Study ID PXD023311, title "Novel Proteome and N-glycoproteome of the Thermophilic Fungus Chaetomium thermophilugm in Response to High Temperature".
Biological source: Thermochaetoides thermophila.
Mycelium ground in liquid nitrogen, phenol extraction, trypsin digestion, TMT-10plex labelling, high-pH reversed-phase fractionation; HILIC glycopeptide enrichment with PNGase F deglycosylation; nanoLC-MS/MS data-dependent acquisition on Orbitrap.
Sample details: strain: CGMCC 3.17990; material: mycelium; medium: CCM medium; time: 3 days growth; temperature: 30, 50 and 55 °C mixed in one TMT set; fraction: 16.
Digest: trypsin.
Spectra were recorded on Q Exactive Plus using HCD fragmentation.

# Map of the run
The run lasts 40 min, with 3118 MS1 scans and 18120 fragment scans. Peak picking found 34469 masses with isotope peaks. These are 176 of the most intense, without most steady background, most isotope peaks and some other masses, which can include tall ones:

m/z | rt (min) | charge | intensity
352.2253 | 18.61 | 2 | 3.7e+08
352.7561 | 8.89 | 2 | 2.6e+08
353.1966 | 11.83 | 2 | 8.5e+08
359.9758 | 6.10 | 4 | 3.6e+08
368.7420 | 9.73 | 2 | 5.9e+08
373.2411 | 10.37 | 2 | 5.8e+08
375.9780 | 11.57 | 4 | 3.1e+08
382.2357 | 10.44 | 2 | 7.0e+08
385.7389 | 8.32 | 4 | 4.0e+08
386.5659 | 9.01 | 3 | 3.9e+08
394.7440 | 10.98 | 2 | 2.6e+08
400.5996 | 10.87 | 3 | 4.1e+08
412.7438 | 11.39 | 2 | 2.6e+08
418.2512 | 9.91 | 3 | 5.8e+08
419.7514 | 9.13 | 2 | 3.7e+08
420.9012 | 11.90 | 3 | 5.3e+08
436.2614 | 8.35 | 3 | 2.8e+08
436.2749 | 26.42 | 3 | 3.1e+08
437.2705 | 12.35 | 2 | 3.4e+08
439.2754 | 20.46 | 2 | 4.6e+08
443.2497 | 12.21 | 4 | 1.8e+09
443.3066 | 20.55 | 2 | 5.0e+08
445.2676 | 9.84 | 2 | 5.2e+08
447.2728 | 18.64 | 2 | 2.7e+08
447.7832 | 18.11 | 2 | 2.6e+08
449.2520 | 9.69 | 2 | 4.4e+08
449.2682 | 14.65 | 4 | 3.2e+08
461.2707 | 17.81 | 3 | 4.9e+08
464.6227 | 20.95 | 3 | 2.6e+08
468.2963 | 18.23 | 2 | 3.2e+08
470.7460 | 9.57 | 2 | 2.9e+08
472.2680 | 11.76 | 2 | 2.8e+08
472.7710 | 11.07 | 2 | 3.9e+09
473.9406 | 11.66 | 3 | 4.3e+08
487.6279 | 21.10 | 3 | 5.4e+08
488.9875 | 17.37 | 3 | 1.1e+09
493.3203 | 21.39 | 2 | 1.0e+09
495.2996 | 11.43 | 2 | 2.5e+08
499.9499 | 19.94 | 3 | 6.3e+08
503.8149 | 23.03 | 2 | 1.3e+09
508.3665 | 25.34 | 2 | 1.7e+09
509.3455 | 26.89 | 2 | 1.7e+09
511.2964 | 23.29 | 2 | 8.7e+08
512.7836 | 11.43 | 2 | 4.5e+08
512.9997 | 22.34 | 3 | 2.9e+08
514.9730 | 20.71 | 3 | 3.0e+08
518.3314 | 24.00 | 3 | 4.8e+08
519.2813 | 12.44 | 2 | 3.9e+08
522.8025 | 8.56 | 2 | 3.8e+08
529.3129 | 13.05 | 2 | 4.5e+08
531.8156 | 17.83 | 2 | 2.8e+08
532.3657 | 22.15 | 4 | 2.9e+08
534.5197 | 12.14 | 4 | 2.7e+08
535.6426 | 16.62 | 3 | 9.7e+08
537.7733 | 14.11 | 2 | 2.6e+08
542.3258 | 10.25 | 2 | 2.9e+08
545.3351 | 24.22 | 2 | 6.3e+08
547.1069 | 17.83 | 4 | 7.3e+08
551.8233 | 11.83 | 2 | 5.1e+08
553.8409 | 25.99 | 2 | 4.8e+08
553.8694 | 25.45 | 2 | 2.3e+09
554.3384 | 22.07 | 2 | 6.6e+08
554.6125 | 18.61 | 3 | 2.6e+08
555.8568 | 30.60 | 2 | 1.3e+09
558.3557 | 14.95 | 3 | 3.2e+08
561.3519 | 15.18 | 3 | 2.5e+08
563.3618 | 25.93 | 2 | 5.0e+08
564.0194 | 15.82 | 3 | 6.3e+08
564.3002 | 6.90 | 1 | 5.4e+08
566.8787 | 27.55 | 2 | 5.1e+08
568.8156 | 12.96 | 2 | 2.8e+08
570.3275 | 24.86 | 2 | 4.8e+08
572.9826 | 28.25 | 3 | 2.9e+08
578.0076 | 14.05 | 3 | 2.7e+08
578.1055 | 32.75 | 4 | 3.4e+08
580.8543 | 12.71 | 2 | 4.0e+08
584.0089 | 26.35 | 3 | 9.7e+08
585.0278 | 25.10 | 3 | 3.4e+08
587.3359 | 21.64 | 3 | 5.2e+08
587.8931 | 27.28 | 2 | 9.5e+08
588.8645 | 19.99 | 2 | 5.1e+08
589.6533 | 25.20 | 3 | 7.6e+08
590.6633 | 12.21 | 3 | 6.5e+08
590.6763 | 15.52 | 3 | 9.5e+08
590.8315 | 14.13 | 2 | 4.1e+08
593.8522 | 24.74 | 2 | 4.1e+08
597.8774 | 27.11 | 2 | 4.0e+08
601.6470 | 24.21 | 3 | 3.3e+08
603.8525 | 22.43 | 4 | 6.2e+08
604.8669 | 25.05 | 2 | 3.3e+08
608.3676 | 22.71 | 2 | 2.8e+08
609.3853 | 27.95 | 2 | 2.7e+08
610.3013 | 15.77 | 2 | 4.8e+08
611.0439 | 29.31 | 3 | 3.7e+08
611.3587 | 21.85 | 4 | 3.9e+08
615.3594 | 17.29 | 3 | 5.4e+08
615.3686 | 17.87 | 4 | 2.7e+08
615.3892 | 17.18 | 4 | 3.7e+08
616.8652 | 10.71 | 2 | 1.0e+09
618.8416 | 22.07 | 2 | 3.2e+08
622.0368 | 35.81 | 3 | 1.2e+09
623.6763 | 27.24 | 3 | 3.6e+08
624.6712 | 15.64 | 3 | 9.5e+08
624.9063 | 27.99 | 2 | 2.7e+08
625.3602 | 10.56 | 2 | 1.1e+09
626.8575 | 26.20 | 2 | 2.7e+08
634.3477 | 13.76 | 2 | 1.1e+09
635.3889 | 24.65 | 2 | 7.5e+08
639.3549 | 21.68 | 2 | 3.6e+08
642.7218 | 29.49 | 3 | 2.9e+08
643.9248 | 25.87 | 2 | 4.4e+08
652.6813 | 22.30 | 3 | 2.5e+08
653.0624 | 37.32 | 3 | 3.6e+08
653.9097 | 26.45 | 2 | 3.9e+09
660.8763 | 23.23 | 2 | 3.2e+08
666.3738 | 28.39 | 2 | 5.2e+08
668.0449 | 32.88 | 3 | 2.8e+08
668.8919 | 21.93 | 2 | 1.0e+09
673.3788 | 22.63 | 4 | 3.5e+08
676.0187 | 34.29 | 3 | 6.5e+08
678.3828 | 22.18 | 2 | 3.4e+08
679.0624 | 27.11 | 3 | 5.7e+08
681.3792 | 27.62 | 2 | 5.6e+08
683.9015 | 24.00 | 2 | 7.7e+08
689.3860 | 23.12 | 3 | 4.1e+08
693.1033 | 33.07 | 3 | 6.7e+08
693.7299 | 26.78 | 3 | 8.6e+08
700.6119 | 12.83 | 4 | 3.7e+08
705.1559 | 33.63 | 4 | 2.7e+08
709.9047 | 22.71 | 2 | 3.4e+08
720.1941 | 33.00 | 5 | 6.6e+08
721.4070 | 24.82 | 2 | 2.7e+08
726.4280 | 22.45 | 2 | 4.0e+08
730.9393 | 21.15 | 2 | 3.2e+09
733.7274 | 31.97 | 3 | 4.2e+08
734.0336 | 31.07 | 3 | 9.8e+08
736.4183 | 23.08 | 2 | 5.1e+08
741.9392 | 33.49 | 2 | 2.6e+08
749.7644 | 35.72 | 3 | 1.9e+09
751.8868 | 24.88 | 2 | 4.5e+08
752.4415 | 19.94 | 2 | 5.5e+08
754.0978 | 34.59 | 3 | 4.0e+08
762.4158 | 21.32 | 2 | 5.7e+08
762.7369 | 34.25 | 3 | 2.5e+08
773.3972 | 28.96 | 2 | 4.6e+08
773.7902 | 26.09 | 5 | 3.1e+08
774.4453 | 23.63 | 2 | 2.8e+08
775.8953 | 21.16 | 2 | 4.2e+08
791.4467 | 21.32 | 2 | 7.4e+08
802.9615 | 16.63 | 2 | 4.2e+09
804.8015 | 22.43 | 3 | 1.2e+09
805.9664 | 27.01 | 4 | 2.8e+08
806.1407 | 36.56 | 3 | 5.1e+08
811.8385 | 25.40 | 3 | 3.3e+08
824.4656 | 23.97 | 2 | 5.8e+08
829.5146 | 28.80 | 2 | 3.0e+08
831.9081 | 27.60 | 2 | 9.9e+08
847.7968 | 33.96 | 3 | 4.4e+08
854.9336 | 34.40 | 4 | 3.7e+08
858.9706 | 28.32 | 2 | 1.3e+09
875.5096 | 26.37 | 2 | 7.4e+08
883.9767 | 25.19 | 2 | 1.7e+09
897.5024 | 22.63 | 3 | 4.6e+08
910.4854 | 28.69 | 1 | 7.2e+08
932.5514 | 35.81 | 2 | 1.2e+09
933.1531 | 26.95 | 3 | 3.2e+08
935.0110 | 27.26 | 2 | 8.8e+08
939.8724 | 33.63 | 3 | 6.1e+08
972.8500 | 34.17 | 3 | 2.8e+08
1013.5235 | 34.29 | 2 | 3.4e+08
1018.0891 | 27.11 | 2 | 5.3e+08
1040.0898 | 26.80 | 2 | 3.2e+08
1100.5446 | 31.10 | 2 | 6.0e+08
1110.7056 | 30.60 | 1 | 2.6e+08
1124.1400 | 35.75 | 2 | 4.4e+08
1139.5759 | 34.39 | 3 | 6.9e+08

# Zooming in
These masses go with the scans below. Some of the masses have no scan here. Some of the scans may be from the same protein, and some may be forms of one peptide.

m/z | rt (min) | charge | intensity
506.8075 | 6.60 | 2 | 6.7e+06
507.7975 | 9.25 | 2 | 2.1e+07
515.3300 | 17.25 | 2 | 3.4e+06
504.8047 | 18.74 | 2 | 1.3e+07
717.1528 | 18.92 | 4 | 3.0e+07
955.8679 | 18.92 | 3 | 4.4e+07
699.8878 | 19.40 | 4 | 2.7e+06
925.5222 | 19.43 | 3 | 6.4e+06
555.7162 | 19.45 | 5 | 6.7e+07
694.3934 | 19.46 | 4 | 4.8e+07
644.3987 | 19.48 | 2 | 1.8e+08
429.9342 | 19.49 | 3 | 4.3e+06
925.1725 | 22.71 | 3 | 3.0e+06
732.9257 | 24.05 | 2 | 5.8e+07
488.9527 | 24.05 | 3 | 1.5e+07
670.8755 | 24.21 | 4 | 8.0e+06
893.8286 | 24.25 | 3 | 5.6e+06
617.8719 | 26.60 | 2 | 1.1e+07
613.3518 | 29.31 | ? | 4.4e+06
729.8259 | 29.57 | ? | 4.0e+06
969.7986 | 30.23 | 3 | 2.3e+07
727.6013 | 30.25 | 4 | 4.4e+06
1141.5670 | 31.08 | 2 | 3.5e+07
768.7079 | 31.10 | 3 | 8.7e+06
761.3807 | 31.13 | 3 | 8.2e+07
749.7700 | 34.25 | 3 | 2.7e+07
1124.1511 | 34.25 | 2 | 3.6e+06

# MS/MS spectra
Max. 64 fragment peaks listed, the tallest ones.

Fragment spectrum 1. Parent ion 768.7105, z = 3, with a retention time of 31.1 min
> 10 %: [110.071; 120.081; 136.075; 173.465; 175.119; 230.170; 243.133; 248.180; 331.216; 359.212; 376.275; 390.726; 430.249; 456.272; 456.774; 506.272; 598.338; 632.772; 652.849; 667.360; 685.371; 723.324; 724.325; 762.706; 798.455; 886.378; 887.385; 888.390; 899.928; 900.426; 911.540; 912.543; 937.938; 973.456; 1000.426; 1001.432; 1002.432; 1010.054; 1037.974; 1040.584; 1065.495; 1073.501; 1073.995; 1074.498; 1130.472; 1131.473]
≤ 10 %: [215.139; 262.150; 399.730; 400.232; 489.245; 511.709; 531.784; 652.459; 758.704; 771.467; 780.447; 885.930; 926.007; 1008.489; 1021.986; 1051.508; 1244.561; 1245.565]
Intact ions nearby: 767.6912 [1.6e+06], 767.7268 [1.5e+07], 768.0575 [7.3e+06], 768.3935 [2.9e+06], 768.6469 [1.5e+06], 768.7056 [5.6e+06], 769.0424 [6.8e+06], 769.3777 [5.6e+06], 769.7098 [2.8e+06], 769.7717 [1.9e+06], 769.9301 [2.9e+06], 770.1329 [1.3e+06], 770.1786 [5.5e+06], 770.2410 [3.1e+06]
Peak assignments: 175.119: y1 | 262.150: y2 | 506.272: y4 | 723.324: y6 | 886.378: y7 | 1000.426: y8 | 632.772: y10++ | 937.938: y16++ | 973.456: y17++ | 359.212: b1 | 430.249: b2 | 598.338: b4 | 685.371: b5 | 798.455: b6 | 911.540: b7 | 1040.584: b8 | 489.245: y4-NH3 | 667.360: b5-H2O | 780.447: b6-H2O | 331.216: a1 | 762.706: precursor-H2O+++ | 215.139: int. IE-CO | 243.133: int. IE | 120.081: imm. F | 136.075: imm. Y | 230.170: whole tag | 912.543: b7 isotope
Peptide call: [TMT6plex]-EAPASIIELENYGC[Carbamidomethyl]PFSR, carrying a sodium ion in place of a proton (+21.982 Da) at an undetermined site
Conf.: strong, 90%
From: Succinate dehydrogenase [ubiquinone] flavoprotein subunit, mitochondrial (CTHT_0057970, G0SCP6, Chaetomium thermophilum)

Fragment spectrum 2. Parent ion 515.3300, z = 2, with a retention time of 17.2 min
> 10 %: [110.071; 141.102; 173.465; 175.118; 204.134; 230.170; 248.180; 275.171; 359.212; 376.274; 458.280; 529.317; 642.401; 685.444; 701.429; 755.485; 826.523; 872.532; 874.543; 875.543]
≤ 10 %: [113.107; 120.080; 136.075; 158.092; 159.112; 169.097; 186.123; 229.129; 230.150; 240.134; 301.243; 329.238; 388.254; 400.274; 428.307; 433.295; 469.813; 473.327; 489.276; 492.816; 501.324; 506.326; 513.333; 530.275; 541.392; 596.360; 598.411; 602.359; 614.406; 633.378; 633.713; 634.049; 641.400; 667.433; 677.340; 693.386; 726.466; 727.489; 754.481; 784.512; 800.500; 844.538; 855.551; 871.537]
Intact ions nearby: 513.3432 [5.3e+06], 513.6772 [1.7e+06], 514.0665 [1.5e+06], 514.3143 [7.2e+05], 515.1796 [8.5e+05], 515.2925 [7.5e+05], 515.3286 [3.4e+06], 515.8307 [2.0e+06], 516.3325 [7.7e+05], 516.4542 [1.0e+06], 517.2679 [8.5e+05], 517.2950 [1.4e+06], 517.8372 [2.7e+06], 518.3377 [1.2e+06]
Peak assignments: 175.118: y1 | 489.276: y5 | 602.359: y6 | 701.429: y7 | 329.238: b1 | 428.307: b2 | 541.392: b3 | 598.411: b4 | 685.444: b5 | 784.512: b6 | 855.551: b7 | 158.092: y1-NH3 | 229.129: y2-NH3 | 667.433: b5-H2O | 301.243: a1 | 506.326: precursor-H2O++ | 230.170: whole tag
Peptide call: [TMT6plex]-VVLGSVAR
Conf.: strong, 90%
From: Dihydroneopterin aldolase-like protein (CTHT_0053730, G0SBI8, Chaetomium thermophilum)

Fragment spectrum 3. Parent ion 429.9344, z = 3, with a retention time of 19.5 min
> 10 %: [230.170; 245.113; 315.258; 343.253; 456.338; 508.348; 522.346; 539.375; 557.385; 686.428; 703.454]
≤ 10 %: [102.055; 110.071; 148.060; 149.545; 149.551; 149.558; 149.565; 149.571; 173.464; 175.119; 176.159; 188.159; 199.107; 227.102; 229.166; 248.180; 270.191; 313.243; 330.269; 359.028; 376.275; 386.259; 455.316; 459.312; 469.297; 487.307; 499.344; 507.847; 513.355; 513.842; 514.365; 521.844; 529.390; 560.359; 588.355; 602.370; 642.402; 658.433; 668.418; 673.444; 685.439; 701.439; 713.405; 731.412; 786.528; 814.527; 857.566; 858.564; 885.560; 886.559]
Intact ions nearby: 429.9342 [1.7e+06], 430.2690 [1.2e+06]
Peak assignments: 148.060: y1 | 245.113: y2 | 602.370: y3 | 731.412: y4 | 343.253: b1 | 456.338: b2 | 557.385: b3 | 686.428: b4 | 522.346: b5++ | 227.102: y2-H2O | 713.405: y4-H2O | 539.375: b3-H2O | 668.418: b4-H2O | 315.258: a1 | 529.390: a3 | 658.433: a4 | 455.316: int. K[TMT6plex]P | 459.312: int. EK[TMT6plex]-CO | 469.297: int. EK[TMT6plex]-H2O | 487.307: int. EK[TMT6plex] | 588.355: int. TEK[TMT6plex] | 701.439: int. LTEK[TMT6plex] | 102.055: imm. E | 230.170: whole tag
Peptide call: [TMT6plex]-ILTEK[TMT6plex]PE
Conf.: very strong, 99%
From: Xylosidase-like protein (CTHT_0011440, G0S0W1, Chaetomium thermophilum)

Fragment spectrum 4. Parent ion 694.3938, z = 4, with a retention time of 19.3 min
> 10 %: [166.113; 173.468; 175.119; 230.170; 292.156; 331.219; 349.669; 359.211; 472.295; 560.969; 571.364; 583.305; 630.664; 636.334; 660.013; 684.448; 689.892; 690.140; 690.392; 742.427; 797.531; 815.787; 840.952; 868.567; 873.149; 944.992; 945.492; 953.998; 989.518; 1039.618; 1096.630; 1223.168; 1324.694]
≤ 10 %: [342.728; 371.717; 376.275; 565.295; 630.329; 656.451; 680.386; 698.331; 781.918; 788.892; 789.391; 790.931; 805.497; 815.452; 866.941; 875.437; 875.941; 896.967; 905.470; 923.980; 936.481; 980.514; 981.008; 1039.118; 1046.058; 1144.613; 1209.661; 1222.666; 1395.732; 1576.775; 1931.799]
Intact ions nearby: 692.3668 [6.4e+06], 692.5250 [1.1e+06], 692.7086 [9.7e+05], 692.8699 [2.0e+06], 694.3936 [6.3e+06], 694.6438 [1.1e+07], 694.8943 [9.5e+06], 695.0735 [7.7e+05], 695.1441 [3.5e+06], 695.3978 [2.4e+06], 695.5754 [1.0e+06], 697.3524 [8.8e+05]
Peak assignments: 175.119: y1 | 331.219: y2 | 166.113: y2++ | 583.305: y4 | 292.156: y4++ | 698.331: y5 | 349.669: y5++ | 840.952: y13++ | 560.969: y13+++ | 905.470: y14++ | 953.998: y15++ | 636.334: y15+++ | 989.518: y16++ | 660.013: y16+++ | 1046.058: y17++ | 359.211: b1 | 472.295: b2 | 571.364: b3 | 684.448: b4 | 797.531: b5 | 868.567: b6 | 805.497: b11++ | 1039.118: b16++ | 1096.630: b17++ | 1222.666: b19++ | 815.452: b19+++ | 565.295: y4-H2O | 781.918: y12-NH3++ | 944.992: y15-H2O++ | 945.492: y15-NH3++ | 980.514: y16-H2O++ | 981.008: y16-NH3++ | 656.451: a4 | 689.892: precursor-H2O++++ | 690.140: precursor-NH3++++ | 742.427: int. PETGK[TMT6plex] | 230.170: whole tag | 690.392: precursor-NH3++++ isotope | 815.787: b19+++ isotope | 1039.618: b16++ isotope | 1223.168: b19++ isotope
Peptide call: [TMT6plex]-EIVILAPETGK[TMT6plex]PIAADDHDRR
Conf.: very strong, 99%
From: Xylosidase-like protein (CTHT_0011440, G0S0W1, Chaetomium thermophilum)

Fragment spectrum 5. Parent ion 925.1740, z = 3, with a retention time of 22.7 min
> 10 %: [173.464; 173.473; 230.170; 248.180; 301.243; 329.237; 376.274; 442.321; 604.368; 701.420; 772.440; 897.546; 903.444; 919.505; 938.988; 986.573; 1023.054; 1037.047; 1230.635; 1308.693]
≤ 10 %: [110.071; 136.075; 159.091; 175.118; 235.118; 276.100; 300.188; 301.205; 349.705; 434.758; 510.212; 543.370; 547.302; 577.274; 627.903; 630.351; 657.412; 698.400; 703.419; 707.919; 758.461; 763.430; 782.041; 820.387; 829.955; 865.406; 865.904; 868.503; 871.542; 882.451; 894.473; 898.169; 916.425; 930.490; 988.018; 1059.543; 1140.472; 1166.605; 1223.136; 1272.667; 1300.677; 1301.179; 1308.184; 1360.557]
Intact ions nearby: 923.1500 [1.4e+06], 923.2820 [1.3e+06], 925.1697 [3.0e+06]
Peak assignments: 376.274: y1 | 604.368: y3 | 701.420: y4 | 897.546: y6 | 627.903: y7++ | 707.919: y8++ | 772.440: y9++ | 829.955: y10++ | 894.473: y11++ | 1166.605: y16++ | 1223.136: y17++ | 329.237: b1 | 442.321: b2 | 543.370: b3 | 657.412: b4 | 758.461: b5 | 871.542: b6 | 986.573: b7 | 1230.635: b9 | 938.988: b12++ | 1037.047: b14++ | 763.430: y9-H2O++ | 301.243: a1 | 919.505: precursor-NH3+++ | 230.170: whole tag
Peptide call: [TMT6plex]-VITNTLDEN[Deamidated]EC[Carbamidomethyl]K[TMT6plex]PVPPMK[TMT6plex]
Conf.: very strong, 99%
From: Succinate dehydrogenase [ubiquinone] flavoprotein subunit, mitochondrial (CTHT_0057970, G0SCP6, Chaetomium thermophilum)

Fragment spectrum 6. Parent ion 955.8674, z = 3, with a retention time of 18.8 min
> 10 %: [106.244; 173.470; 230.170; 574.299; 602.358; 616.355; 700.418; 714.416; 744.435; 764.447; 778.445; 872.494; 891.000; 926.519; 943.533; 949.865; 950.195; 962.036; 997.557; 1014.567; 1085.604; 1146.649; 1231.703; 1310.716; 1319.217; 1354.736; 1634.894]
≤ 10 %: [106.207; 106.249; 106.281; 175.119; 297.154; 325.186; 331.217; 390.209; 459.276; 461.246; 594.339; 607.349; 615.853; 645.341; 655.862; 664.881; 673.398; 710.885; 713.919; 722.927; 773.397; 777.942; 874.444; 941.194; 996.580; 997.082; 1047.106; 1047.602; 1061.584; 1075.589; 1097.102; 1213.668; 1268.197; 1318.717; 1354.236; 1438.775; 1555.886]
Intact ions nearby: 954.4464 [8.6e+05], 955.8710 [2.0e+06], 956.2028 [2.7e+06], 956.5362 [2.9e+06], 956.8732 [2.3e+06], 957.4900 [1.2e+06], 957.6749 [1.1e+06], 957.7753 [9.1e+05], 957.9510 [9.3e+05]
Peak assignments: 175.119: y1 | 390.209: y3 | 461.246: y4 | 673.398: y6 | 744.435: y7 | 872.494: y8 | 943.533: y9 | 1014.567: y10 | 1085.604: y11 | 1213.668: y12 | 1310.716: y13 | 655.862: y13++ | 1438.775: y14 | 1634.894: y16 | 996.580: y17++ | 1047.106: y18++ | 1268.197: y23++ | 331.217: b1 | 459.276: b3 | 574.299: b4 | 645.341: b5 | 773.397: b6 | 874.444: b7 | 1231.703: b8 | 616.355: b8++ | 664.881: b9++ | 714.416: b10++ | 1555.886: b11 | 778.445: b11++ | 891.000: b13++ | 926.519: b14++ | 962.036: b15++ | 997.557: b16++ | 1061.584: b17++ | 1097.102: b18++ | 710.885: y14-H2O++ | 607.349: b8-H2O++ | 949.865: precursor-H2O+++ | 950.195: precursor-NH3+++ | 297.154: int. PQA | 325.186: int. PVQ | 230.170: whole tag | 997.082: y17++ isotope | 1047.602: y18++ isotope
Peptide call: [TMT6plex]-TGADAQTK[TMT6plex]PVQPQAAAQAVIASQR
Conf.: very strong, 99%
From: Peptidyl-tRNA hydrolase-like protein (CTHT_0015900, G0S241, Chaetomium thermophilum)

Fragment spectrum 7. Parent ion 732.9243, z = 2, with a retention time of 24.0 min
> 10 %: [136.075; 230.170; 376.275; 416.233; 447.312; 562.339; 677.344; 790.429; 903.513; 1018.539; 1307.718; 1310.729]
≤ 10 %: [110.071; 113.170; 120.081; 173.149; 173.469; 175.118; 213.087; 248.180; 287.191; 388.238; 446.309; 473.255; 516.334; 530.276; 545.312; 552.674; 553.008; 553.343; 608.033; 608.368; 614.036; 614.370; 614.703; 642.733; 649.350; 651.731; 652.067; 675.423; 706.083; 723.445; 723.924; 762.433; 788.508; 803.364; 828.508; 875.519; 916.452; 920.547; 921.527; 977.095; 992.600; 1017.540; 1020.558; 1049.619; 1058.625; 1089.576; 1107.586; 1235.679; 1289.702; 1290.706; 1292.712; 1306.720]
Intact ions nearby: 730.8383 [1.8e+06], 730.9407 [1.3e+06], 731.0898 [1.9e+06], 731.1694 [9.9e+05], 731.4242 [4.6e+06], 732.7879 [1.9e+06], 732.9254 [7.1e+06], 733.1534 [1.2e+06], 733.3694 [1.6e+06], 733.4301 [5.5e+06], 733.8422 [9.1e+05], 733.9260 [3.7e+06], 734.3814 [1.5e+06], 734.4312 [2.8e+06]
Peak assignments: 376.275: y1 | 447.312: y2 | 562.339: y3 | 675.423: y4 | 788.508: y5 | 992.600: y7 | 1049.619: y8 | 287.191: b1 | 416.233: b2 | 473.255: b3 | 530.276: b4 | 677.344: b5 | 790.429: b6 | 903.513: b7 | 1018.539: b8 | 1089.576: b9 | 545.312: y3-NH3 | 388.238: a2 | 649.350: a5 | 762.433: a6 | 875.519: a7 | 723.924: precursor-H2O++ | 120.081: imm. F | 230.170: whole tag
Peptide call: [TMT6plex]-GEGGFLLN[Deamidated]AK[TMT6plex]
Conf.: very strong, 99%
From: Succinate dehydrogenase [ubiquinone] flavoprotein subunit, mitochondrial (CTHT_0057970, G0SCP6, Chaetomium thermophilum)

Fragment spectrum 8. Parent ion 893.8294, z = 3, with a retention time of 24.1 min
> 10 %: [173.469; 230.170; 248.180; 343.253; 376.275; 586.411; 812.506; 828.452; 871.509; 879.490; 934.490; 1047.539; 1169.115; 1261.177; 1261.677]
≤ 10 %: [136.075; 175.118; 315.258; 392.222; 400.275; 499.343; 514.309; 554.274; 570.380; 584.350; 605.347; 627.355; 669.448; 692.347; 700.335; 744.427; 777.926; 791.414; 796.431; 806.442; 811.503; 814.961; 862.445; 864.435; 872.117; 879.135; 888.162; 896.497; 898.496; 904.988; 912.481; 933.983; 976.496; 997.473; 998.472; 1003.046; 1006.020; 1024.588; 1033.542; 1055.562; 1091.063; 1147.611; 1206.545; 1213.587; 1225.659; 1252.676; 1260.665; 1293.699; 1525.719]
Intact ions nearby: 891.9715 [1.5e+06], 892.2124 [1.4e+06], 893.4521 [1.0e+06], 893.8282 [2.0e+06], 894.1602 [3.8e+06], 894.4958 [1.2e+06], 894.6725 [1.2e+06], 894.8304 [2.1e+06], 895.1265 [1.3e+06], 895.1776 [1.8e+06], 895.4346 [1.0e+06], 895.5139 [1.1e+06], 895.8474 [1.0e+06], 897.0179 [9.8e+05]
Peak assignments: 376.275: y1 | 586.411: y3 | 812.506: y5 | 1024.588: y7 | 904.988: y14++ | 1006.020: y16++ | 1055.562: y17++ | 1091.063: y18++ | 1169.115: y20++ | 343.253: b1 | 400.275: b2 | 499.343: b3 | 570.380: b4 | 669.448: b5 | 871.509: b7 | 514.309: b8++ | 627.355: b10++ | 777.926: b13++ | 828.452: b14++ | 934.490: b16++ | 1047.539: b18++ | 1293.699: b11-NH3 | 315.258: a1 | 230.170: whole tag
Peptide call: [TMT6plex]-IGVAVSDRPEGPFTPDPEPIK[TMT6plex]
Conf.: very strong, 99%
From: Xylosidase-like protein (CTHT_0011440, G0S0W1, Chaetomium thermophilum)

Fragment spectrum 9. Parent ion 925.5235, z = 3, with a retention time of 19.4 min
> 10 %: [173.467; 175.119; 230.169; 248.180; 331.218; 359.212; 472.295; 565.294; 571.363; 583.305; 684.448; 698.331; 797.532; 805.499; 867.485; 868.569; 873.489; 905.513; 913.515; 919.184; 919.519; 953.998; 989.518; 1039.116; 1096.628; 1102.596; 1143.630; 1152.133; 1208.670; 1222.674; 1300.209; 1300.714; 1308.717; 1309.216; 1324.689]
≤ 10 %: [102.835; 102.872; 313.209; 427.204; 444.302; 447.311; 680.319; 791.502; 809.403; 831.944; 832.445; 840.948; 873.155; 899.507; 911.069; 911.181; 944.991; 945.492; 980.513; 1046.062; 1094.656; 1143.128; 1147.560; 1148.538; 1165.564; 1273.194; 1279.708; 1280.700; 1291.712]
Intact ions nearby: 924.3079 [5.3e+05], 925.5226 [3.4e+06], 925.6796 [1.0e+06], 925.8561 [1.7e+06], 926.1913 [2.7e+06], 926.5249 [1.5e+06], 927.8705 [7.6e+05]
The same neutral mass as scan 4, at another charge and at about the same time. Shared peaks include that scan's y1, y2, y4, y5, y13++, y15++, y16++ and y17++.
Peak assignments: 175.119: y1 | 331.218: y2 | 583.305: y4 | 698.331: y5 | 1165.564: y10 | 840.948: y13++ | 953.998: y15++ | 989.518: y16++ | 1046.062: y17++ | 1102.596: y18++ | 1152.133: y19++ | 1208.670: y20++ | 359.212: b1 | 472.295: b2 | 571.363: b3 | 684.448: b4 | 797.532: b5 | 868.569: b6 | 1094.656: b8 | 805.499: b11++ | 1039.116: b16++ | 1096.628: b17++ | 1222.674: b19++ | 1300.714: b20++ | 313.209: y2-H2O | 565.294: y4-H2O | 680.319: y5-H2O | 1147.560: y10-H2O | 1148.538: y10-NH3 | 831.944: y13-H2O++ | 832.445: y13-NH3++ | 944.991: y15-H2O++ | 945.492: y15-NH3++ | 980.513: y16-H2O++ | 1143.128: y19-H2O++ | 1143.630: y19-NH3++ | 1291.712: b20-H2O++ | 444.302: a2 | 919.519: precursor-H2O+++ | 230.169: whole tag
Peptide call: [TMT6plex]-EIVILAPETGK[TMT6plex]PIAADDHDRR
Conf.: very strong, 99%
From: Xylosidase-like protein (CTHT_0011440, G0S0W1, Chaetomium thermophilum)

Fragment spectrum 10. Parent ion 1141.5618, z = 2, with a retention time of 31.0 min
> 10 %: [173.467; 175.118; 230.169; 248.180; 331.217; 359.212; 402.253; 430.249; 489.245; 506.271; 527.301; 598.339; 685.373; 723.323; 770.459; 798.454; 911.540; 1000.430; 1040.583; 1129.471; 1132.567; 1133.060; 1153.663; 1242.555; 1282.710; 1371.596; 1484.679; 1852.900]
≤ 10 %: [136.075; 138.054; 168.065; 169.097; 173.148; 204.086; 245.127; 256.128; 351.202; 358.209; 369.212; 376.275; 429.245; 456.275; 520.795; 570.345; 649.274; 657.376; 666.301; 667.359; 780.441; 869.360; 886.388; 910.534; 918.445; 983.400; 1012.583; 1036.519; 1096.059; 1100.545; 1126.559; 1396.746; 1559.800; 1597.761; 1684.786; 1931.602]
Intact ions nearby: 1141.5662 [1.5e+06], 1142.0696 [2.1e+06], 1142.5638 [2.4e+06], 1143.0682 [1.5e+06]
Relative to scan 1, this peptide measures about 22.00 Da lighter. Shared peaks include scan 1's b6, b7, b8, y1, y4, y6, y7 and y8.
Peak assignments: 175.118: y1 | 506.271: y4 | 666.301: y5 | 723.323: y6 | 886.388: y7 | 1000.430: y8 | 1129.471: y9 | 1242.555: y10 | 1371.596: y11 | 1484.679: y12 | 1597.761: y13 | 1684.786: y14 | 1852.900: y16 | 359.212: b1 | 430.249: b2 | 527.301: b3 | 598.339: b4 | 685.373: b5 | 798.454: b6 | 911.540: b7 | 1040.583: b8 | 1153.663: b9 | 1282.710: b10 | 1396.746: b11 | 1559.800: b12 | 245.127: y2-NH3 | 489.245: y4-NH3 | 649.274: y5-NH3 | 869.360: y7-NH3 | 983.400: y8-NH3 | 667.359: b5-H2O | 780.441: b6-H2O | 331.217: a1 | 402.253: a2 | 570.345: a4 | 657.376: a5 | 770.459: a6 | 1012.583: a8 | 1132.567: precursor-H2O++ | 1133.060: precursor-NH3++ | 169.097: int. AP | 256.128: int. PAS | 369.212: int. PASI | 136.075: imm. Y | 230.169: whole tag
Peptide call: [TMT6plex]-EAPASIIELENYGC[Carbamidomethyl]PFSR
Conf.: strong, 90%
From: Succinate dehydrogenase [ubiquinone] flavoprotein subunit, mitochondrial (CTHT_0057970, G0SCP6, Chaetomium thermophilum)

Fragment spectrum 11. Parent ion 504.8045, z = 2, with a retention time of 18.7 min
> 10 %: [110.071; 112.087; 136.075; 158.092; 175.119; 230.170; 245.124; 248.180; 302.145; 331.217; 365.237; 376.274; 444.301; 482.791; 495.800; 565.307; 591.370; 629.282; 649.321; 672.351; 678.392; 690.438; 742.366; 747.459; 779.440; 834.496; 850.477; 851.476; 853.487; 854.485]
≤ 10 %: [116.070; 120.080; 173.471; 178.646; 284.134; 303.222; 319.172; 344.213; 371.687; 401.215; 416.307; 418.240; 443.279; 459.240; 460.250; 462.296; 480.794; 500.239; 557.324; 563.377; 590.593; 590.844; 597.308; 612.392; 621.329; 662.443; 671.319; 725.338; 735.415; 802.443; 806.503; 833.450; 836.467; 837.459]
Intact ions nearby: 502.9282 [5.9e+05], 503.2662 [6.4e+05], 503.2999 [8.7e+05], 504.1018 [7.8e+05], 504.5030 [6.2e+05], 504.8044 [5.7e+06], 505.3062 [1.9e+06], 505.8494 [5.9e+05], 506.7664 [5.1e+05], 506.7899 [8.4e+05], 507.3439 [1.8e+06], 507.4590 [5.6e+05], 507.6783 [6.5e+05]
Peak assignments: 175.119: y1 | 319.172: y3 | 418.240: y4 | 565.307: y5 | 678.392: y6 | 331.217: b1 | 444.301: b2 | 591.370: b3 | 690.438: b4 | 747.459: b5 | 834.496: b6 | 158.092: y1-NH3 | 245.124: y2-NH3 | 302.145: y3-NH3 | 401.215: y4-NH3 | 303.222: a1 | 416.307: a2 | 563.377: a3 | 662.443: a4 | 495.800: precursor-H2O++ | 112.087: imm. R-NH3 | 120.080: imm. F | 230.170: whole tag
Peptide call: [TMT6plex]-TLFVGSR
Conf.: very strong, 99%
From: Sidoreflexin (CTHT_0022300, G0S425, Chaetomium thermophilum)

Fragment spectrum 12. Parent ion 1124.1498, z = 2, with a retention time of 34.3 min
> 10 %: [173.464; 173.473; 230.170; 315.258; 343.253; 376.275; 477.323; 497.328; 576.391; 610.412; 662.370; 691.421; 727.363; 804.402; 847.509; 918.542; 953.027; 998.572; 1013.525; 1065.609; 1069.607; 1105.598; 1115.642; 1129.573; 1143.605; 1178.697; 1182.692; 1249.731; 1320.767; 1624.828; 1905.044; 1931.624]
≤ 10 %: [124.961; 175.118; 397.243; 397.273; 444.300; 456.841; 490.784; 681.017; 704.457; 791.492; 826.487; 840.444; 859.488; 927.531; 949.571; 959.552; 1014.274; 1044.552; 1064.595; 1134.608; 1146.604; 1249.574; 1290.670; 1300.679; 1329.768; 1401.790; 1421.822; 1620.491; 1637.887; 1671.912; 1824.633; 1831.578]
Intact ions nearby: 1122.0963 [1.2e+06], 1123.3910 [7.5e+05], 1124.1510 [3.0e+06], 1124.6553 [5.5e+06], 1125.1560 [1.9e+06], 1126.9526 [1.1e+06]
Peak assignments: 376.275: y1 | 477.323: y2 | 576.391: y3 | 691.421: y4 | 847.509: y6 | 918.542: y7 | 1065.609: y8 | 1178.697: y9 | 1249.731: y10 | 1320.767: y11 | 1421.822: y12 | 1637.887: y14 | 1905.044: y17 | 953.027: y17++ | 343.253: b1 | 497.328: b3 | 610.412: b4 | 826.487: b6 | 927.531: b7 | 998.572: b8 | 1069.607: b9 | 1182.692: b10 | 1329.768: b11 | 1671.912: b15 | 315.258: a1 | 1115.642: precursor-NH3++ | 230.170: whole tag
Peptide call: [TMT6plex]-LPGISETAAIFAGVDVTK[TMT6plex]
Conf.: very strong, 99%
From: Succinate dehydrogenase [ubiquinone] flavoprotein subunit, mitochondrial (CTHT_0057970, G0SCP6, Chaetomium thermophilum)

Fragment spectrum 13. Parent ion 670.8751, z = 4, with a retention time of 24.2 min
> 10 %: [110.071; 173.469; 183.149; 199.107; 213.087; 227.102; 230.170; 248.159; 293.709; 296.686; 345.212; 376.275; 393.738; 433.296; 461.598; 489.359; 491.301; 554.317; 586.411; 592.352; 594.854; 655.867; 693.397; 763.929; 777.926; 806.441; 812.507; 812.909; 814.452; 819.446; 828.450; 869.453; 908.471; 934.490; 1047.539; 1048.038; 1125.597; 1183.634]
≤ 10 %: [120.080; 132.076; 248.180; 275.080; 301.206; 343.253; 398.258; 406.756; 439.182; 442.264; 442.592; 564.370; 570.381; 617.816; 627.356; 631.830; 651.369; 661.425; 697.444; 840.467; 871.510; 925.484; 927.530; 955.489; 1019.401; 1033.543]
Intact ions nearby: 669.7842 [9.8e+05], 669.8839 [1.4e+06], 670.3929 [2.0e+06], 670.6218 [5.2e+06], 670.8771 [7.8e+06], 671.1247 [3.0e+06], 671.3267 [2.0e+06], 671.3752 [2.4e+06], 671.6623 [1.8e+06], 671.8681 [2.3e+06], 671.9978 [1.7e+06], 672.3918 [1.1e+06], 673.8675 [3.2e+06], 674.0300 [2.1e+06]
Peak assignments: 376.275: y1 | 489.359: y2 | 586.411: y3 | 293.709: y3++ | 812.507: y5 | 406.756: y5++ | 927.530: y6 | 343.253: b1 | 570.381: b4 | 871.510: b7 | 627.356: b10++ | 655.867: b11++ | 777.926: b13++ | 828.450: b14++ | 934.490: b16++ | 1047.539: b18++ | 697.444: y4-H2O | 554.317: b9-NH3++ | 819.446: b14-H2O++ | 925.484: b16-H2O++ | 199.107: int. TP | 213.087: int. PD | 227.102: int. PE | 439.182: int. PDPE | 120.080: imm. F | 230.170: whole tag | 1048.038: b18++ isotope
Peptide call: [TMT6plex]-IGVAVSDRPEGPFTPDPEPIK[TMT6plex] isolated at M+1
Conf.: very strong, 99%
From: Xylosidase-like protein (CTHT_0011440, G0S0W1, Chaetomium thermophilum)

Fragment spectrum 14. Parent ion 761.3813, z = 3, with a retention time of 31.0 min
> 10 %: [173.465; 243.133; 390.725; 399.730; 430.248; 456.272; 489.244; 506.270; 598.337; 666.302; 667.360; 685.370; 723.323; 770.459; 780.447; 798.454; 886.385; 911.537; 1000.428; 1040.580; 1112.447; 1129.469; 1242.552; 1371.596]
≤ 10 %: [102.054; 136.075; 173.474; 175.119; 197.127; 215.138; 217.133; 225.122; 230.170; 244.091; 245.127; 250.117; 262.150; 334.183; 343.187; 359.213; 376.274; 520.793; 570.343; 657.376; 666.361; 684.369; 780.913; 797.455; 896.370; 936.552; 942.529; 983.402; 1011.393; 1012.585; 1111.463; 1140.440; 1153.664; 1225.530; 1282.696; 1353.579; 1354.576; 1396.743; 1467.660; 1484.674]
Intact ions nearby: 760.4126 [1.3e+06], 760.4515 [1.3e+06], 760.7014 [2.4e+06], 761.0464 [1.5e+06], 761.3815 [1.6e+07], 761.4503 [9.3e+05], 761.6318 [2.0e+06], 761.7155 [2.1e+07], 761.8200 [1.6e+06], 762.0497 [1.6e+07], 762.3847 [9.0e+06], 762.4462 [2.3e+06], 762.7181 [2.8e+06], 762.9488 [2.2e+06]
Same neutral mass as scan 10, in a different charge state and at about the same time. The peaks in common include that scan's y5, y6, y7, y8, y9, y10, y11 and y12.
Peak assignments: 175.119: y1 | 262.150: y2 | 506.270: y4 | 666.302: y5 | 723.323: y6 | 886.385: y7 | 1000.428: y8 | 1129.469: y9 | 1242.552: y10 | 1371.596: y11 | 1484.674: y12 | 359.213: b1 | 430.248: b2 | 598.337: b4 | 685.370: b5 | 798.454: b6 | 911.537: b7 | 1040.580: b8 | 1153.664: b9 | 1282.696: b10 | 1396.743: b11 | 245.127: y2-NH3 | 489.244: y4-NH3 | 983.402: y8-NH3 | 1111.463: y9-H2O | 1112.447: y9-NH3 | 1225.530: y10-NH3 | 1353.579: y11-H2O | 1354.576: y11-NH3 | 1467.660: y12-NH3 | 667.360: b5-H2O | 780.447: b6-H2O | 570.343: a4 | 657.376: a5 | 770.459: a6 | 1012.585: a8 | 215.138: int. IE-CO | 225.122: int. IE-H2O | 243.133: int. IE | 244.091: int. EN | 102.054: imm. E | 136.075: imm. Y | 230.170: whole tag
Peptide call: [TMT6plex]-EAPASIIELENYGC[Carbamidomethyl]PFSR
Conf.: very strong, 99%
From: Succinate dehydrogenase [ubiquinone] flavoprotein subunit, mitochondrial (CTHT_0057970, G0SCP6, Chaetomium thermophilum)

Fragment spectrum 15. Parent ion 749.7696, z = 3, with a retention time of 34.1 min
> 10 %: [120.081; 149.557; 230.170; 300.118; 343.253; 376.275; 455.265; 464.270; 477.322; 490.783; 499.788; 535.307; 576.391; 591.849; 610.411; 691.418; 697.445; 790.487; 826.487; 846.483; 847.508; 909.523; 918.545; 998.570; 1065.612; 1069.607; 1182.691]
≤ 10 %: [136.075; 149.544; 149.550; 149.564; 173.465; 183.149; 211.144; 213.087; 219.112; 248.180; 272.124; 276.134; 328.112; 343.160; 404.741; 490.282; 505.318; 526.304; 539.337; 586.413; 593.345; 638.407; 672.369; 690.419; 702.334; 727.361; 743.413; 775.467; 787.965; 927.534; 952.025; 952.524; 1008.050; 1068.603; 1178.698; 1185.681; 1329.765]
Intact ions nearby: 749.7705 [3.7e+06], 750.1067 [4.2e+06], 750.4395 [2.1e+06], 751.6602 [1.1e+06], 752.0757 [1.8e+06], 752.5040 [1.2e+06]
Same neutral mass as scan 12, at another charge and at about the same time. The peaks in common include scan 12's y1, y2, y3, y4, y6, y7, y8 and y9.
Peak assignments: 376.275: y1 | 477.322: y2 | 576.391: y3 | 691.418: y4 | 790.487: y5 | 847.508: y6 | 918.545: y7 | 1065.612: y8 | 1178.698: y9 | 343.253: b1 | 610.411: b4 | 697.445: b5 | 826.487: b6 | 927.534: b7 | 998.570: b8 | 1069.607: b9 | 1182.691: b10 | 1329.765: b11 | 909.523: b7-H2O | 219.112: int. FA | 272.124: int. GVD | 276.134: int. FAG | 343.160: int. AGVD | 120.081: imm. F | 230.170: whole tag
Peptide call: [TMT6plex]-LPGISETAAIFAGVDVTK[TMT6plex]
Conf.: very strong, 99%
From: Succinate dehydrogenase [ubiquinone] flavoprotein subunit, mitochondrial (CTHT_0057970, G0SCP6, Chaetomium thermophilum)

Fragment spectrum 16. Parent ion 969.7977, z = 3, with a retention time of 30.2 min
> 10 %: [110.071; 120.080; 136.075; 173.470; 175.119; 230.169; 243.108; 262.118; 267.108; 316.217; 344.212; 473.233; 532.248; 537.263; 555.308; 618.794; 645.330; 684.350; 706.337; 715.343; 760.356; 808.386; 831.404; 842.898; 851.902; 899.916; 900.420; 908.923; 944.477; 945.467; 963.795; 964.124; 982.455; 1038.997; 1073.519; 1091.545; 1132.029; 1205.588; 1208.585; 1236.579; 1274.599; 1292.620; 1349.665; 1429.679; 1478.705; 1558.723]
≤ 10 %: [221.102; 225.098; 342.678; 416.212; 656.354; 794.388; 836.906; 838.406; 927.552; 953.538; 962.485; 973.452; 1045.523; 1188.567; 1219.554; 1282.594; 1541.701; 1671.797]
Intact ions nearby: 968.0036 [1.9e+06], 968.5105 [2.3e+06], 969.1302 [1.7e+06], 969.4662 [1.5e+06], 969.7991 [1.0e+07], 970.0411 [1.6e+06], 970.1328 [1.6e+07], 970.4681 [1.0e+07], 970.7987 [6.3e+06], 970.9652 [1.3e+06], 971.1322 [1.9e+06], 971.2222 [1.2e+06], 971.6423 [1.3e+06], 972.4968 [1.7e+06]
Peak assignments: 175.119: y1 | 532.248: y4 | 645.330: y5 | 760.356: y6 | 944.477: y8 | 1091.545: y9 | 1205.588: y10 | 1292.620: y11 | 1429.679: y12 | 715.343: y12++ | 1558.723: y13 | 1671.797: y14 | 1282.594: y21++ | 344.212: b1 | 555.308: b3 | 684.350: b4 | 945.467: b6 | 1073.519: b7 | 1236.579: b8 | 1349.665: b9 | 1478.705: b10 | 808.386: b11++ | 851.902: b12++ | 908.923: b13++ | 982.455: b14++ | 1038.997: b15++ | 1132.029: b17++ | 1188.567: b18++ | 1274.599: y11-H2O | 706.337: y12-H2O++ | 1541.701: y13-NH3 | 1219.554: b8-NH3 | 842.898: b12-H2O++ | 899.916: b13-H2O++ | 973.452: b14-H2O++ | 316.217: a1 | 656.354: a4 | 1045.523: a7 | 1208.585: a8 | 963.795: precursor-H2O+++ | 964.124: precursor-NH3+++ | 225.098: int. HS | 243.108: int. NQ | 262.118: int. FN | 267.108: int. EH | 110.071: imm. H | 120.080: imm. F | 136.075: imm. Y | 230.169: whole tag | 900.420: b13-H2O++ isotope
Peptide call: [TMT6plex]-NPNEFNQYLEHSNFLADINNER
Conf.: very strong, 99%
From: Palmitoyl-protein thioesterase 1 (CTHT_0037260, G0S7W8, Chaetomium thermophilum)

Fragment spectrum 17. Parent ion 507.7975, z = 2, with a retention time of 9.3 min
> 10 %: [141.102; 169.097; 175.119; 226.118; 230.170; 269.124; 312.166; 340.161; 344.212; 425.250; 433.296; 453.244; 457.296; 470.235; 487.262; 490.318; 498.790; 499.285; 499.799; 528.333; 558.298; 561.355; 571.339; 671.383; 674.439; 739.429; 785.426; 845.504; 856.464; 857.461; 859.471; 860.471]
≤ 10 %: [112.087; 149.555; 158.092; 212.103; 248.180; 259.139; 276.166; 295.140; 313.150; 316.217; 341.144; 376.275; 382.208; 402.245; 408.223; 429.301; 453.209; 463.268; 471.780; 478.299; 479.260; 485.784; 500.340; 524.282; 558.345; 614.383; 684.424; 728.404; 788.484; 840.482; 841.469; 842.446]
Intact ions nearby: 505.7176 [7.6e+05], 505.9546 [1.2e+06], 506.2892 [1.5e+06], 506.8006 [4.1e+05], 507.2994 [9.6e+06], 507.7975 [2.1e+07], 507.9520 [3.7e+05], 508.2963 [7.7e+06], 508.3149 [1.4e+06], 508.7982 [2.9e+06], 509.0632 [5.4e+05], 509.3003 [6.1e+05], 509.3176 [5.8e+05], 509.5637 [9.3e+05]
Peak assignments: 175.119: y1 | 276.166: y2 | 487.262: y4 | 558.298: y5 | 671.383: y6 | 344.212: b1 | 457.296: b2 | 528.333: b3 | 739.429: b5 | 840.482: b6 | 158.092: y1-NH3 | 259.139: y2-NH3 | 470.235: y4-NH3 | 316.217: a1 | 429.301: a2 | 500.340: a3 | 498.790: precursor-H2O++ | 499.285: precursor-NH3++ | 295.140: int. PNT-H2O | 313.150: int. PNT | 112.087: imm. R-NH3 | 230.170: whole tag
Peptide call: [TMT6plex]-NLAPNTR
Conf.: strong, 95%
From: Sidoreflexin (CTHT_0022300, G0S425, Chaetomium thermophilum)

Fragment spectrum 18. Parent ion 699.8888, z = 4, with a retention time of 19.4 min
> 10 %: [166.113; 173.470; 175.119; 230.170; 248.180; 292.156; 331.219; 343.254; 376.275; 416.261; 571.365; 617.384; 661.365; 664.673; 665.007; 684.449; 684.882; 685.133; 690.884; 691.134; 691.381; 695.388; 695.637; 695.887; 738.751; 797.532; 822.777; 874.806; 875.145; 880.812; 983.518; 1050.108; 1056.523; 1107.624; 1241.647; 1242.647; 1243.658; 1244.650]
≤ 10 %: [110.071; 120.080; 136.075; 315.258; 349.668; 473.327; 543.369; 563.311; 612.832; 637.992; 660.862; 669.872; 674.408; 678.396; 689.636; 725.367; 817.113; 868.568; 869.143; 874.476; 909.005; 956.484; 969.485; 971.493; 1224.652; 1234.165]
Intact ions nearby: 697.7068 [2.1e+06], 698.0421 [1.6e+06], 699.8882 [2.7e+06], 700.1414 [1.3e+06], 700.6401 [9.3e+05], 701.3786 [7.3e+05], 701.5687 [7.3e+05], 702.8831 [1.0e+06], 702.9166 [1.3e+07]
Peak assignments: 175.119: y1 | 331.219: y2 | 166.113: y2++ | 292.156: y4++ | 349.668: y5++ | 571.365: b3 | 684.449: b4 | 797.532: b5 | 868.568: b6 | 1050.108: b16++ | 1107.624: b17++ | 822.777: b19+++ | 874.806: b20+++ | 956.484: y15-NH3++ | 1224.652: b19-H2O++ | 543.369: a3 | 695.388: precursor-H2O++++ | 695.637: precursor-NH3++++ | 110.071: imm. H | 230.170: whole tag | 695.887: precursor-NH3++++ isotope | 875.145: b20+++ isotope
Peptide call: [TMT6plex]-EIVILAPETGK[TMT6plex]PIAADDHDRR with a sodium ion in place of a proton (+21.982 Da); the site is not settled
Conf.: weak, 40%
Other contenders: something unlisted (weak, 60%)
From: Xylosidase-like protein (CTHT_0011440, G0S0W1, Chaetomium thermophilum), if the peptide is right

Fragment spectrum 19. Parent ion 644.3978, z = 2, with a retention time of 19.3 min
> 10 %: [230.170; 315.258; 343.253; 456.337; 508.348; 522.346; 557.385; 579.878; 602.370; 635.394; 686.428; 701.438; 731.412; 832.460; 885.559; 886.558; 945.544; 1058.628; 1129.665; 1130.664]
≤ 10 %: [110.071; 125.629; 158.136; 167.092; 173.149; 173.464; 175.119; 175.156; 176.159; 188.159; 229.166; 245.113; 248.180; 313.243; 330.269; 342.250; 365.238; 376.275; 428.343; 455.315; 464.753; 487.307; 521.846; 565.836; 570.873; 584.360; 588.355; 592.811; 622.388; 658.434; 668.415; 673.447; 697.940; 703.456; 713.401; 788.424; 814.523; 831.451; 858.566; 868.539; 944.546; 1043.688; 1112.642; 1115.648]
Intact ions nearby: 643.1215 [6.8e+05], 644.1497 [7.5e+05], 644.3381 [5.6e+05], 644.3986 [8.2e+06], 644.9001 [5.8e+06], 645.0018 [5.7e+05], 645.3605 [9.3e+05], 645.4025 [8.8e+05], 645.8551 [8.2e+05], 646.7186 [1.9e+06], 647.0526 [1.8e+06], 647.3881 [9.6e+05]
The same neutral mass as scan 3, in a different charge state and at about the same time. The peaks in common include that scan's b1, b2, b3, b4, b5++, y2, y3 and y4.
Peak assignments: 245.113: y2 | 602.370: y3 | 731.412: y4 | 832.460: y5 | 945.544: y6 | 343.253: b1 | 456.337: b2 | 557.385: b3 | 686.428: b4 | 1043.688: b5 | 522.346: b5++ | 570.873: b6++ | 584.360: y3-H2O | 713.401: y4-H2O | 668.415: b4-H2O | 315.258: a1 | 428.343: a2 | 658.434: a4 | 635.394: precursor-H2O++ | 455.315: int. K[TMT6plex]P | 487.307: int. EK[TMT6plex] | 588.355: int. TEK[TMT6plex] | 701.438: int. LTEK[TMT6plex] | 230.170: whole tag
Peptide call: [TMT6plex]-ILTEK[TMT6plex]PE
Conf.: very strong, 99%
From: Xylosidase-like protein (CTHT_0011440, G0S0W1, Chaetomium thermophilum)

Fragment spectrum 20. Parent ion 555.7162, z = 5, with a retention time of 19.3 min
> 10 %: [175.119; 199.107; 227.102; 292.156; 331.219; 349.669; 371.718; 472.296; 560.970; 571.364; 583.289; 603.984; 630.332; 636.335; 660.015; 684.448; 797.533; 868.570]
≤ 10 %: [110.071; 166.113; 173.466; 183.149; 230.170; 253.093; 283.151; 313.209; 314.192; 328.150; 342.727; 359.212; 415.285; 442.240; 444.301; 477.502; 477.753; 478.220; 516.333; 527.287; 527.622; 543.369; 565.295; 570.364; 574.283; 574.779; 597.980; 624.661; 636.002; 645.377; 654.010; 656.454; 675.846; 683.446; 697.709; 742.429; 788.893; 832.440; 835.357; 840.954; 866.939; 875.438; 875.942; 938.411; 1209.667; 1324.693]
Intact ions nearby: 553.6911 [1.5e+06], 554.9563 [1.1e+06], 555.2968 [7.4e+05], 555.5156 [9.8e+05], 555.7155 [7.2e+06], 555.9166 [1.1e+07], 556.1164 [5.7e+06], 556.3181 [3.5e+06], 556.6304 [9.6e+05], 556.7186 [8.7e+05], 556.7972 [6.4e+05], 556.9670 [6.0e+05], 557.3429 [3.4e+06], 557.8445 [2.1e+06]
The same neutral mass as scan 4, at another charge and at about the same time. The peaks in common include scan 4's y2, y2++, y4++, y5++, y13++, y13+++, y15+++ and y16+++.
Peak assignments: 175.119: y1 | 331.219: y2 | 166.113: y2++ | 292.156: y4++ | 349.669: y5++ | 478.220: y8++ | 583.289: y10++ | 527.287: y12+++ | 840.954: y13++ | 560.970: y13+++ | 603.984: y14+++ | 636.335: y15+++ | 660.015: y16+++ | 697.709: y17+++ | 359.212: b1 | 472.296: b2 | 571.364: b3 | 684.448: b4 | 797.533: b5 | 868.570: b6 | 313.209: y2-H2O | 314.192: y2-NH3 | 565.295: y4-H2O | 283.151: y4-H2O++ | 938.411: y8-NH3 | 574.283: y10-H2O++ | 574.779: y10-NH3++ | 832.440: y13-NH3++ | 444.301: a2 | 543.369: a3 | 656.454: a4 | 199.107: int. PE-CO | 227.102: int. PE | 253.093: int. DH | 328.150: int. PET | 415.285: int. GK[TMT6plex] | 516.333: int. TGK[TMT6plex] | 645.377: int. ETGK[TMT6plex] | 742.429: int. PETGK[TMT6plex] | 110.071: imm. H | 230.170: whole tag | 527.622: y12+++ isotope
Peptide call: [TMT6plex]-EIVILAPETGK[TMT6plex]PIAADDHDRR
Conf.: very strong, 99%
From: Xylosidase-like protein (CTHT_0011440, G0S0W1, Chaetomium thermophilum)

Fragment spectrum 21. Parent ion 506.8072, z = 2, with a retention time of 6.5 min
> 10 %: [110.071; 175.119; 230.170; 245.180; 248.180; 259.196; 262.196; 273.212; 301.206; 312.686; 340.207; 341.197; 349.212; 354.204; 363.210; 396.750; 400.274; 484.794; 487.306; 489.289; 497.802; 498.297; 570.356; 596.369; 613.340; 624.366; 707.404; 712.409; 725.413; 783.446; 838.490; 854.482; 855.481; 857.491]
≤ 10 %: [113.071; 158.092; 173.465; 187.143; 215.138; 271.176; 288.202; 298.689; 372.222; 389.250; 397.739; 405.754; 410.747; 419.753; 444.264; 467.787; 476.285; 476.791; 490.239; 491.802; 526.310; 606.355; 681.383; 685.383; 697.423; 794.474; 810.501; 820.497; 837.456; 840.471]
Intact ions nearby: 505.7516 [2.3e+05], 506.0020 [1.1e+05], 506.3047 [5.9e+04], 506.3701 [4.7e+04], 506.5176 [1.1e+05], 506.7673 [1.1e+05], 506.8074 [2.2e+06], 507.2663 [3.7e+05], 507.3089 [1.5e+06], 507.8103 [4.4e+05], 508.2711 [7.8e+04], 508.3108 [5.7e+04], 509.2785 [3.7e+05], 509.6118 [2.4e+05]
Peak assignments: 175.119: y1 | 288.202: y2 | 389.250: y3 | 526.310: y4 | 613.340: y5 | 712.409: y6 | 301.206: b1 | 400.274: b2 | 487.306: b3 | 624.366: b4 | 312.686: b4++ | 725.413: b5 | 363.210: b5++ | 838.490: b6 | 419.753: b6++ | 158.092: y1-NH3 | 271.176: y2-NH3 | 372.222: y3-NH3 | 606.355: b4-H2O | 707.404: b5-H2O | 354.204: b5-H2O++ | 410.747: b6-H2O++ | 273.212: a1 | 596.369: a4 | 697.423: a5 | 810.501: a6 | 497.802: precursor-H2O++ | 498.297: precursor-NH3++ | 187.143: int. TI-CO | 215.138: int. TI | 110.071: imm. H | 230.170: whole tag
Peptide call: [TMT6plex]-AVSHTIR
Conf.: very strong, 99%
From: Succinate dehydrogenase [ubiquinone] flavoprotein subunit, mitochondrial (CTHT_0057970, G0SCP6, Chaetomium thermophilum)

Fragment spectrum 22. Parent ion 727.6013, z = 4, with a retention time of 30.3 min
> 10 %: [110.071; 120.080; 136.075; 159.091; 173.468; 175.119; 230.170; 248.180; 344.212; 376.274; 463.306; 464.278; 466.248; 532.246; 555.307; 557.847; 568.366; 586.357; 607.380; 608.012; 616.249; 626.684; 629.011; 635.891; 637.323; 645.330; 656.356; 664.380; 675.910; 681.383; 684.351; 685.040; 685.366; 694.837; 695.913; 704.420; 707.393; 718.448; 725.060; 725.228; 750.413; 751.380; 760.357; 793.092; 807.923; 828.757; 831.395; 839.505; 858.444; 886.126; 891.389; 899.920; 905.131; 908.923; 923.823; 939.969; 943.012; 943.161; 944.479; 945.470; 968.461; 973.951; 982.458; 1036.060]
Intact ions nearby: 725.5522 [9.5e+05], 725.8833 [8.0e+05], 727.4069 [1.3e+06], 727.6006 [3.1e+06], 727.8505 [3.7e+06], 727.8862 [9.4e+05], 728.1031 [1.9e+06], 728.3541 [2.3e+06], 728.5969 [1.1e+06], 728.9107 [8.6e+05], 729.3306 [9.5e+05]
Same neutral mass as scan 16, at another charge and at about the same time. Recurring here: that scan's b6, b13++, b14++, y1, y4, y5, y6 and y8.
Peak assignments: 175.119: y1 | 532.246: y4 | 645.330: y5 | 760.357: y6 | 831.395: y7 | 944.479: y8 | 344.212: b1 | 555.307: b3 | 684.351: b4 | 945.470: b6 | 908.923: b13++ | 982.458: b14++ | 899.920: b13-H2O++ | 973.951: b14-NH3++ | 656.356: a4 | 110.071: imm. H | 120.080: imm. F | 136.075: imm. Y | 230.170: whole tag
Peptide call: [TMT6plex]-NPNEFNQYLEHSNFLADINNER
Conf.: very strong, 99%
From: Palmitoyl-protein thioesterase 1 (CTHT_0037260, G0S7W8, Chaetomium thermophilum)

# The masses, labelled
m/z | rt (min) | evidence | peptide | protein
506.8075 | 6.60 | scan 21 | [TMT6plex]-AVSHTIR | Succinate dehydrogenase [ubiquinone] flavoprotein subunit, mitochondrial (G0SCP6)
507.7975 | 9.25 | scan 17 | [TMT6plex]-NLAPNTR | Sidoreflexin (G0S425)
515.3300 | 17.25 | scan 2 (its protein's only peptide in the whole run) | [TMT6plex]-VVLGSVAR | Dihydroneopterin aldolase-like protein (G0SBI8) (rests on one peptide)
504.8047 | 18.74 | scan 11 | [TMT6plex]-TLFVGSR | Sidoreflexin (G0S425)
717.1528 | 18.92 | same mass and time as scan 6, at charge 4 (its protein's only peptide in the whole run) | [TMT6plex]-TGADAQTK[TMT6plex]PVQPQAAAQAVIASQR | Peptidyl-tRNA hydrolase-like protein (G0S241) (rests on one peptide)
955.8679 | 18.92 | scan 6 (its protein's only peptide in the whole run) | [TMT6plex]-TGADAQTK[TMT6plex]PVQPQAAAQAVIASQR | Peptidyl-tRNA hydrolase-like protein (G0S241) (rests on one peptide)
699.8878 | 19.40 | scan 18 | [TMT6plex]-EIVILAPETGK[TMT6plex]PIAADDHDRR plus a sodium ion in place of a proton (+21.982 Da), site not determined (only a guess) | Xylosidase-like protein (G0S0W1), if the peptide is right
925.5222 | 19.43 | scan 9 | [TMT6plex]-EIVILAPETGK[TMT6plex]PIAADDHDRR | Xylosidase-like protein (G0S0W1)
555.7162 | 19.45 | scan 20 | [TMT6plex]-EIVILAPETGK[TMT6plex]PIAADDHDRR | Xylosidase-like protein (G0S0W1)
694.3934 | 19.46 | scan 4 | [TMT6plex]-EIVILAPETGK[TMT6plex]PIAADDHDRR | Xylosidase-like protein (G0S0W1)
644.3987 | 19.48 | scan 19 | [TMT6plex]-ILTEK[TMT6plex]PE | Xylosidase-like protein (G0S0W1)
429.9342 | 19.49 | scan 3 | [TMT6plex]-ILTEK[TMT6plex]PE | Xylosidase-like protein (G0S0W1)
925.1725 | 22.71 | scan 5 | [TMT6plex]-VITNTLDEN[Deamidated]EC[Carbamidomethyl]K[TMT6plex]PVPPMK[TMT6plex] | Succinate dehydrogenase [ubiquinone] flavoprotein subunit, mitochondrial (G0SCP6)
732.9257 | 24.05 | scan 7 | [TMT6plex]-GEGGFLLN[Deamidated]AK[TMT6plex] | Succinate dehydrogenase [ubiquinone] flavoprotein subunit, mitochondrial (G0SCP6)
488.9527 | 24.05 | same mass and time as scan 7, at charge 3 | [TMT6plex]-GEGGFLLN[Deamidated]AK[TMT6plex] | Succinate dehydrogenase [ubiquinone] flavoprotein subunit, mitochondrial (G0SCP6)
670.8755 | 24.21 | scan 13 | [TMT6plex]-IGVAVSDRPEGPFTPDPEPIK[TMT6plex] isolated at M+1 | Xylosidase-like protein (G0S0W1)
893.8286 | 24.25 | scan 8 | [TMT6plex]-IGVAVSDRPEGPFTPDPEPIK[TMT6plex] | Xylosidase-like protein (G0S0W1)
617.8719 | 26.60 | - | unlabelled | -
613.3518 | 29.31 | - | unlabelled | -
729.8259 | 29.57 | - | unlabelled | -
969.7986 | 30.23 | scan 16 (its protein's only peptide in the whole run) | [TMT6plex]-NPNEFNQYLEHSNFLADINNER | Palmitoyl-protein thioesterase 1 (G0S7W8) (rests on one peptide)
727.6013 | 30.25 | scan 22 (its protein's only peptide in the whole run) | [TMT6plex]-NPNEFNQYLEHSNFLADINNER | Palmitoyl-protein thioesterase 1 (G0S7W8) (rests on one peptide)
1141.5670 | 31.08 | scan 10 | [TMT6plex]-EAPASIIELENYGC[Carbamidomethyl]PFSR | Succinate dehydrogenase [ubiquinone] flavoprotein subunit, mitochondrial (G0SCP6)
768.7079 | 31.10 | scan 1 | [TMT6plex]-EAPASIIELENYGC[Carbamidomethyl]PFSR plus a sodium ion in place of a proton (+21.982 Da), site not determined | Succinate dehydrogenase [ubiquinone] flavoprotein subunit, mitochondrial (G0SCP6)
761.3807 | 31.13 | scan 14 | [TMT6plex]-EAPASIIELENYGC[Carbamidomethyl]PFSR | Succinate dehydrogenase [ubiquinone] flavoprotein subunit, mitochondrial (G0SCP6)
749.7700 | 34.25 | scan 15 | [TMT6plex]-LPGISETAAIFAGVDVTK[TMT6plex] | Succinate dehydrogenase [ubiquinone] flavoprotein subunit, mitochondrial (G0SCP6)
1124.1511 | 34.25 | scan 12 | [TMT6plex]-LPGISETAAIFAGVDVTK[TMT6plex] | Succinate dehydrogenase [ubiquinone] flavoprotein subunit, mitochondrial (G0SCP6)

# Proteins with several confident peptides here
- Scans 1, 5, 7, 10, 12, 14, 15 and 21: 5 peptides of Succinate dehydrogenase [ubiquinone] flavoprotein subunit, mitochondrial (CTHT_0057970, G0SCP6, Chaetomium thermophilum). These scans cover residues 146-163, 314-323, 381-398, 468-474 and 629-646 of its 649 residues.
- Scans 3, 4, 8, 9, 13, 19 and 20: 3 peptides of Xylosidase-like protein (CTHT_0011440, G0S0W1, Chaetomium thermophilum). These scans cover residues 108-128, 205-225 and 321-327 of its 327 residues. Scan 18 may belong here too.
- Scans 11 and 17: 2 peptides of Sidoreflexin (CTHT_0022300, G0S425, Chaetomium thermophilum). These scans cover residues 36-42 and 172-178 of its 343 residues.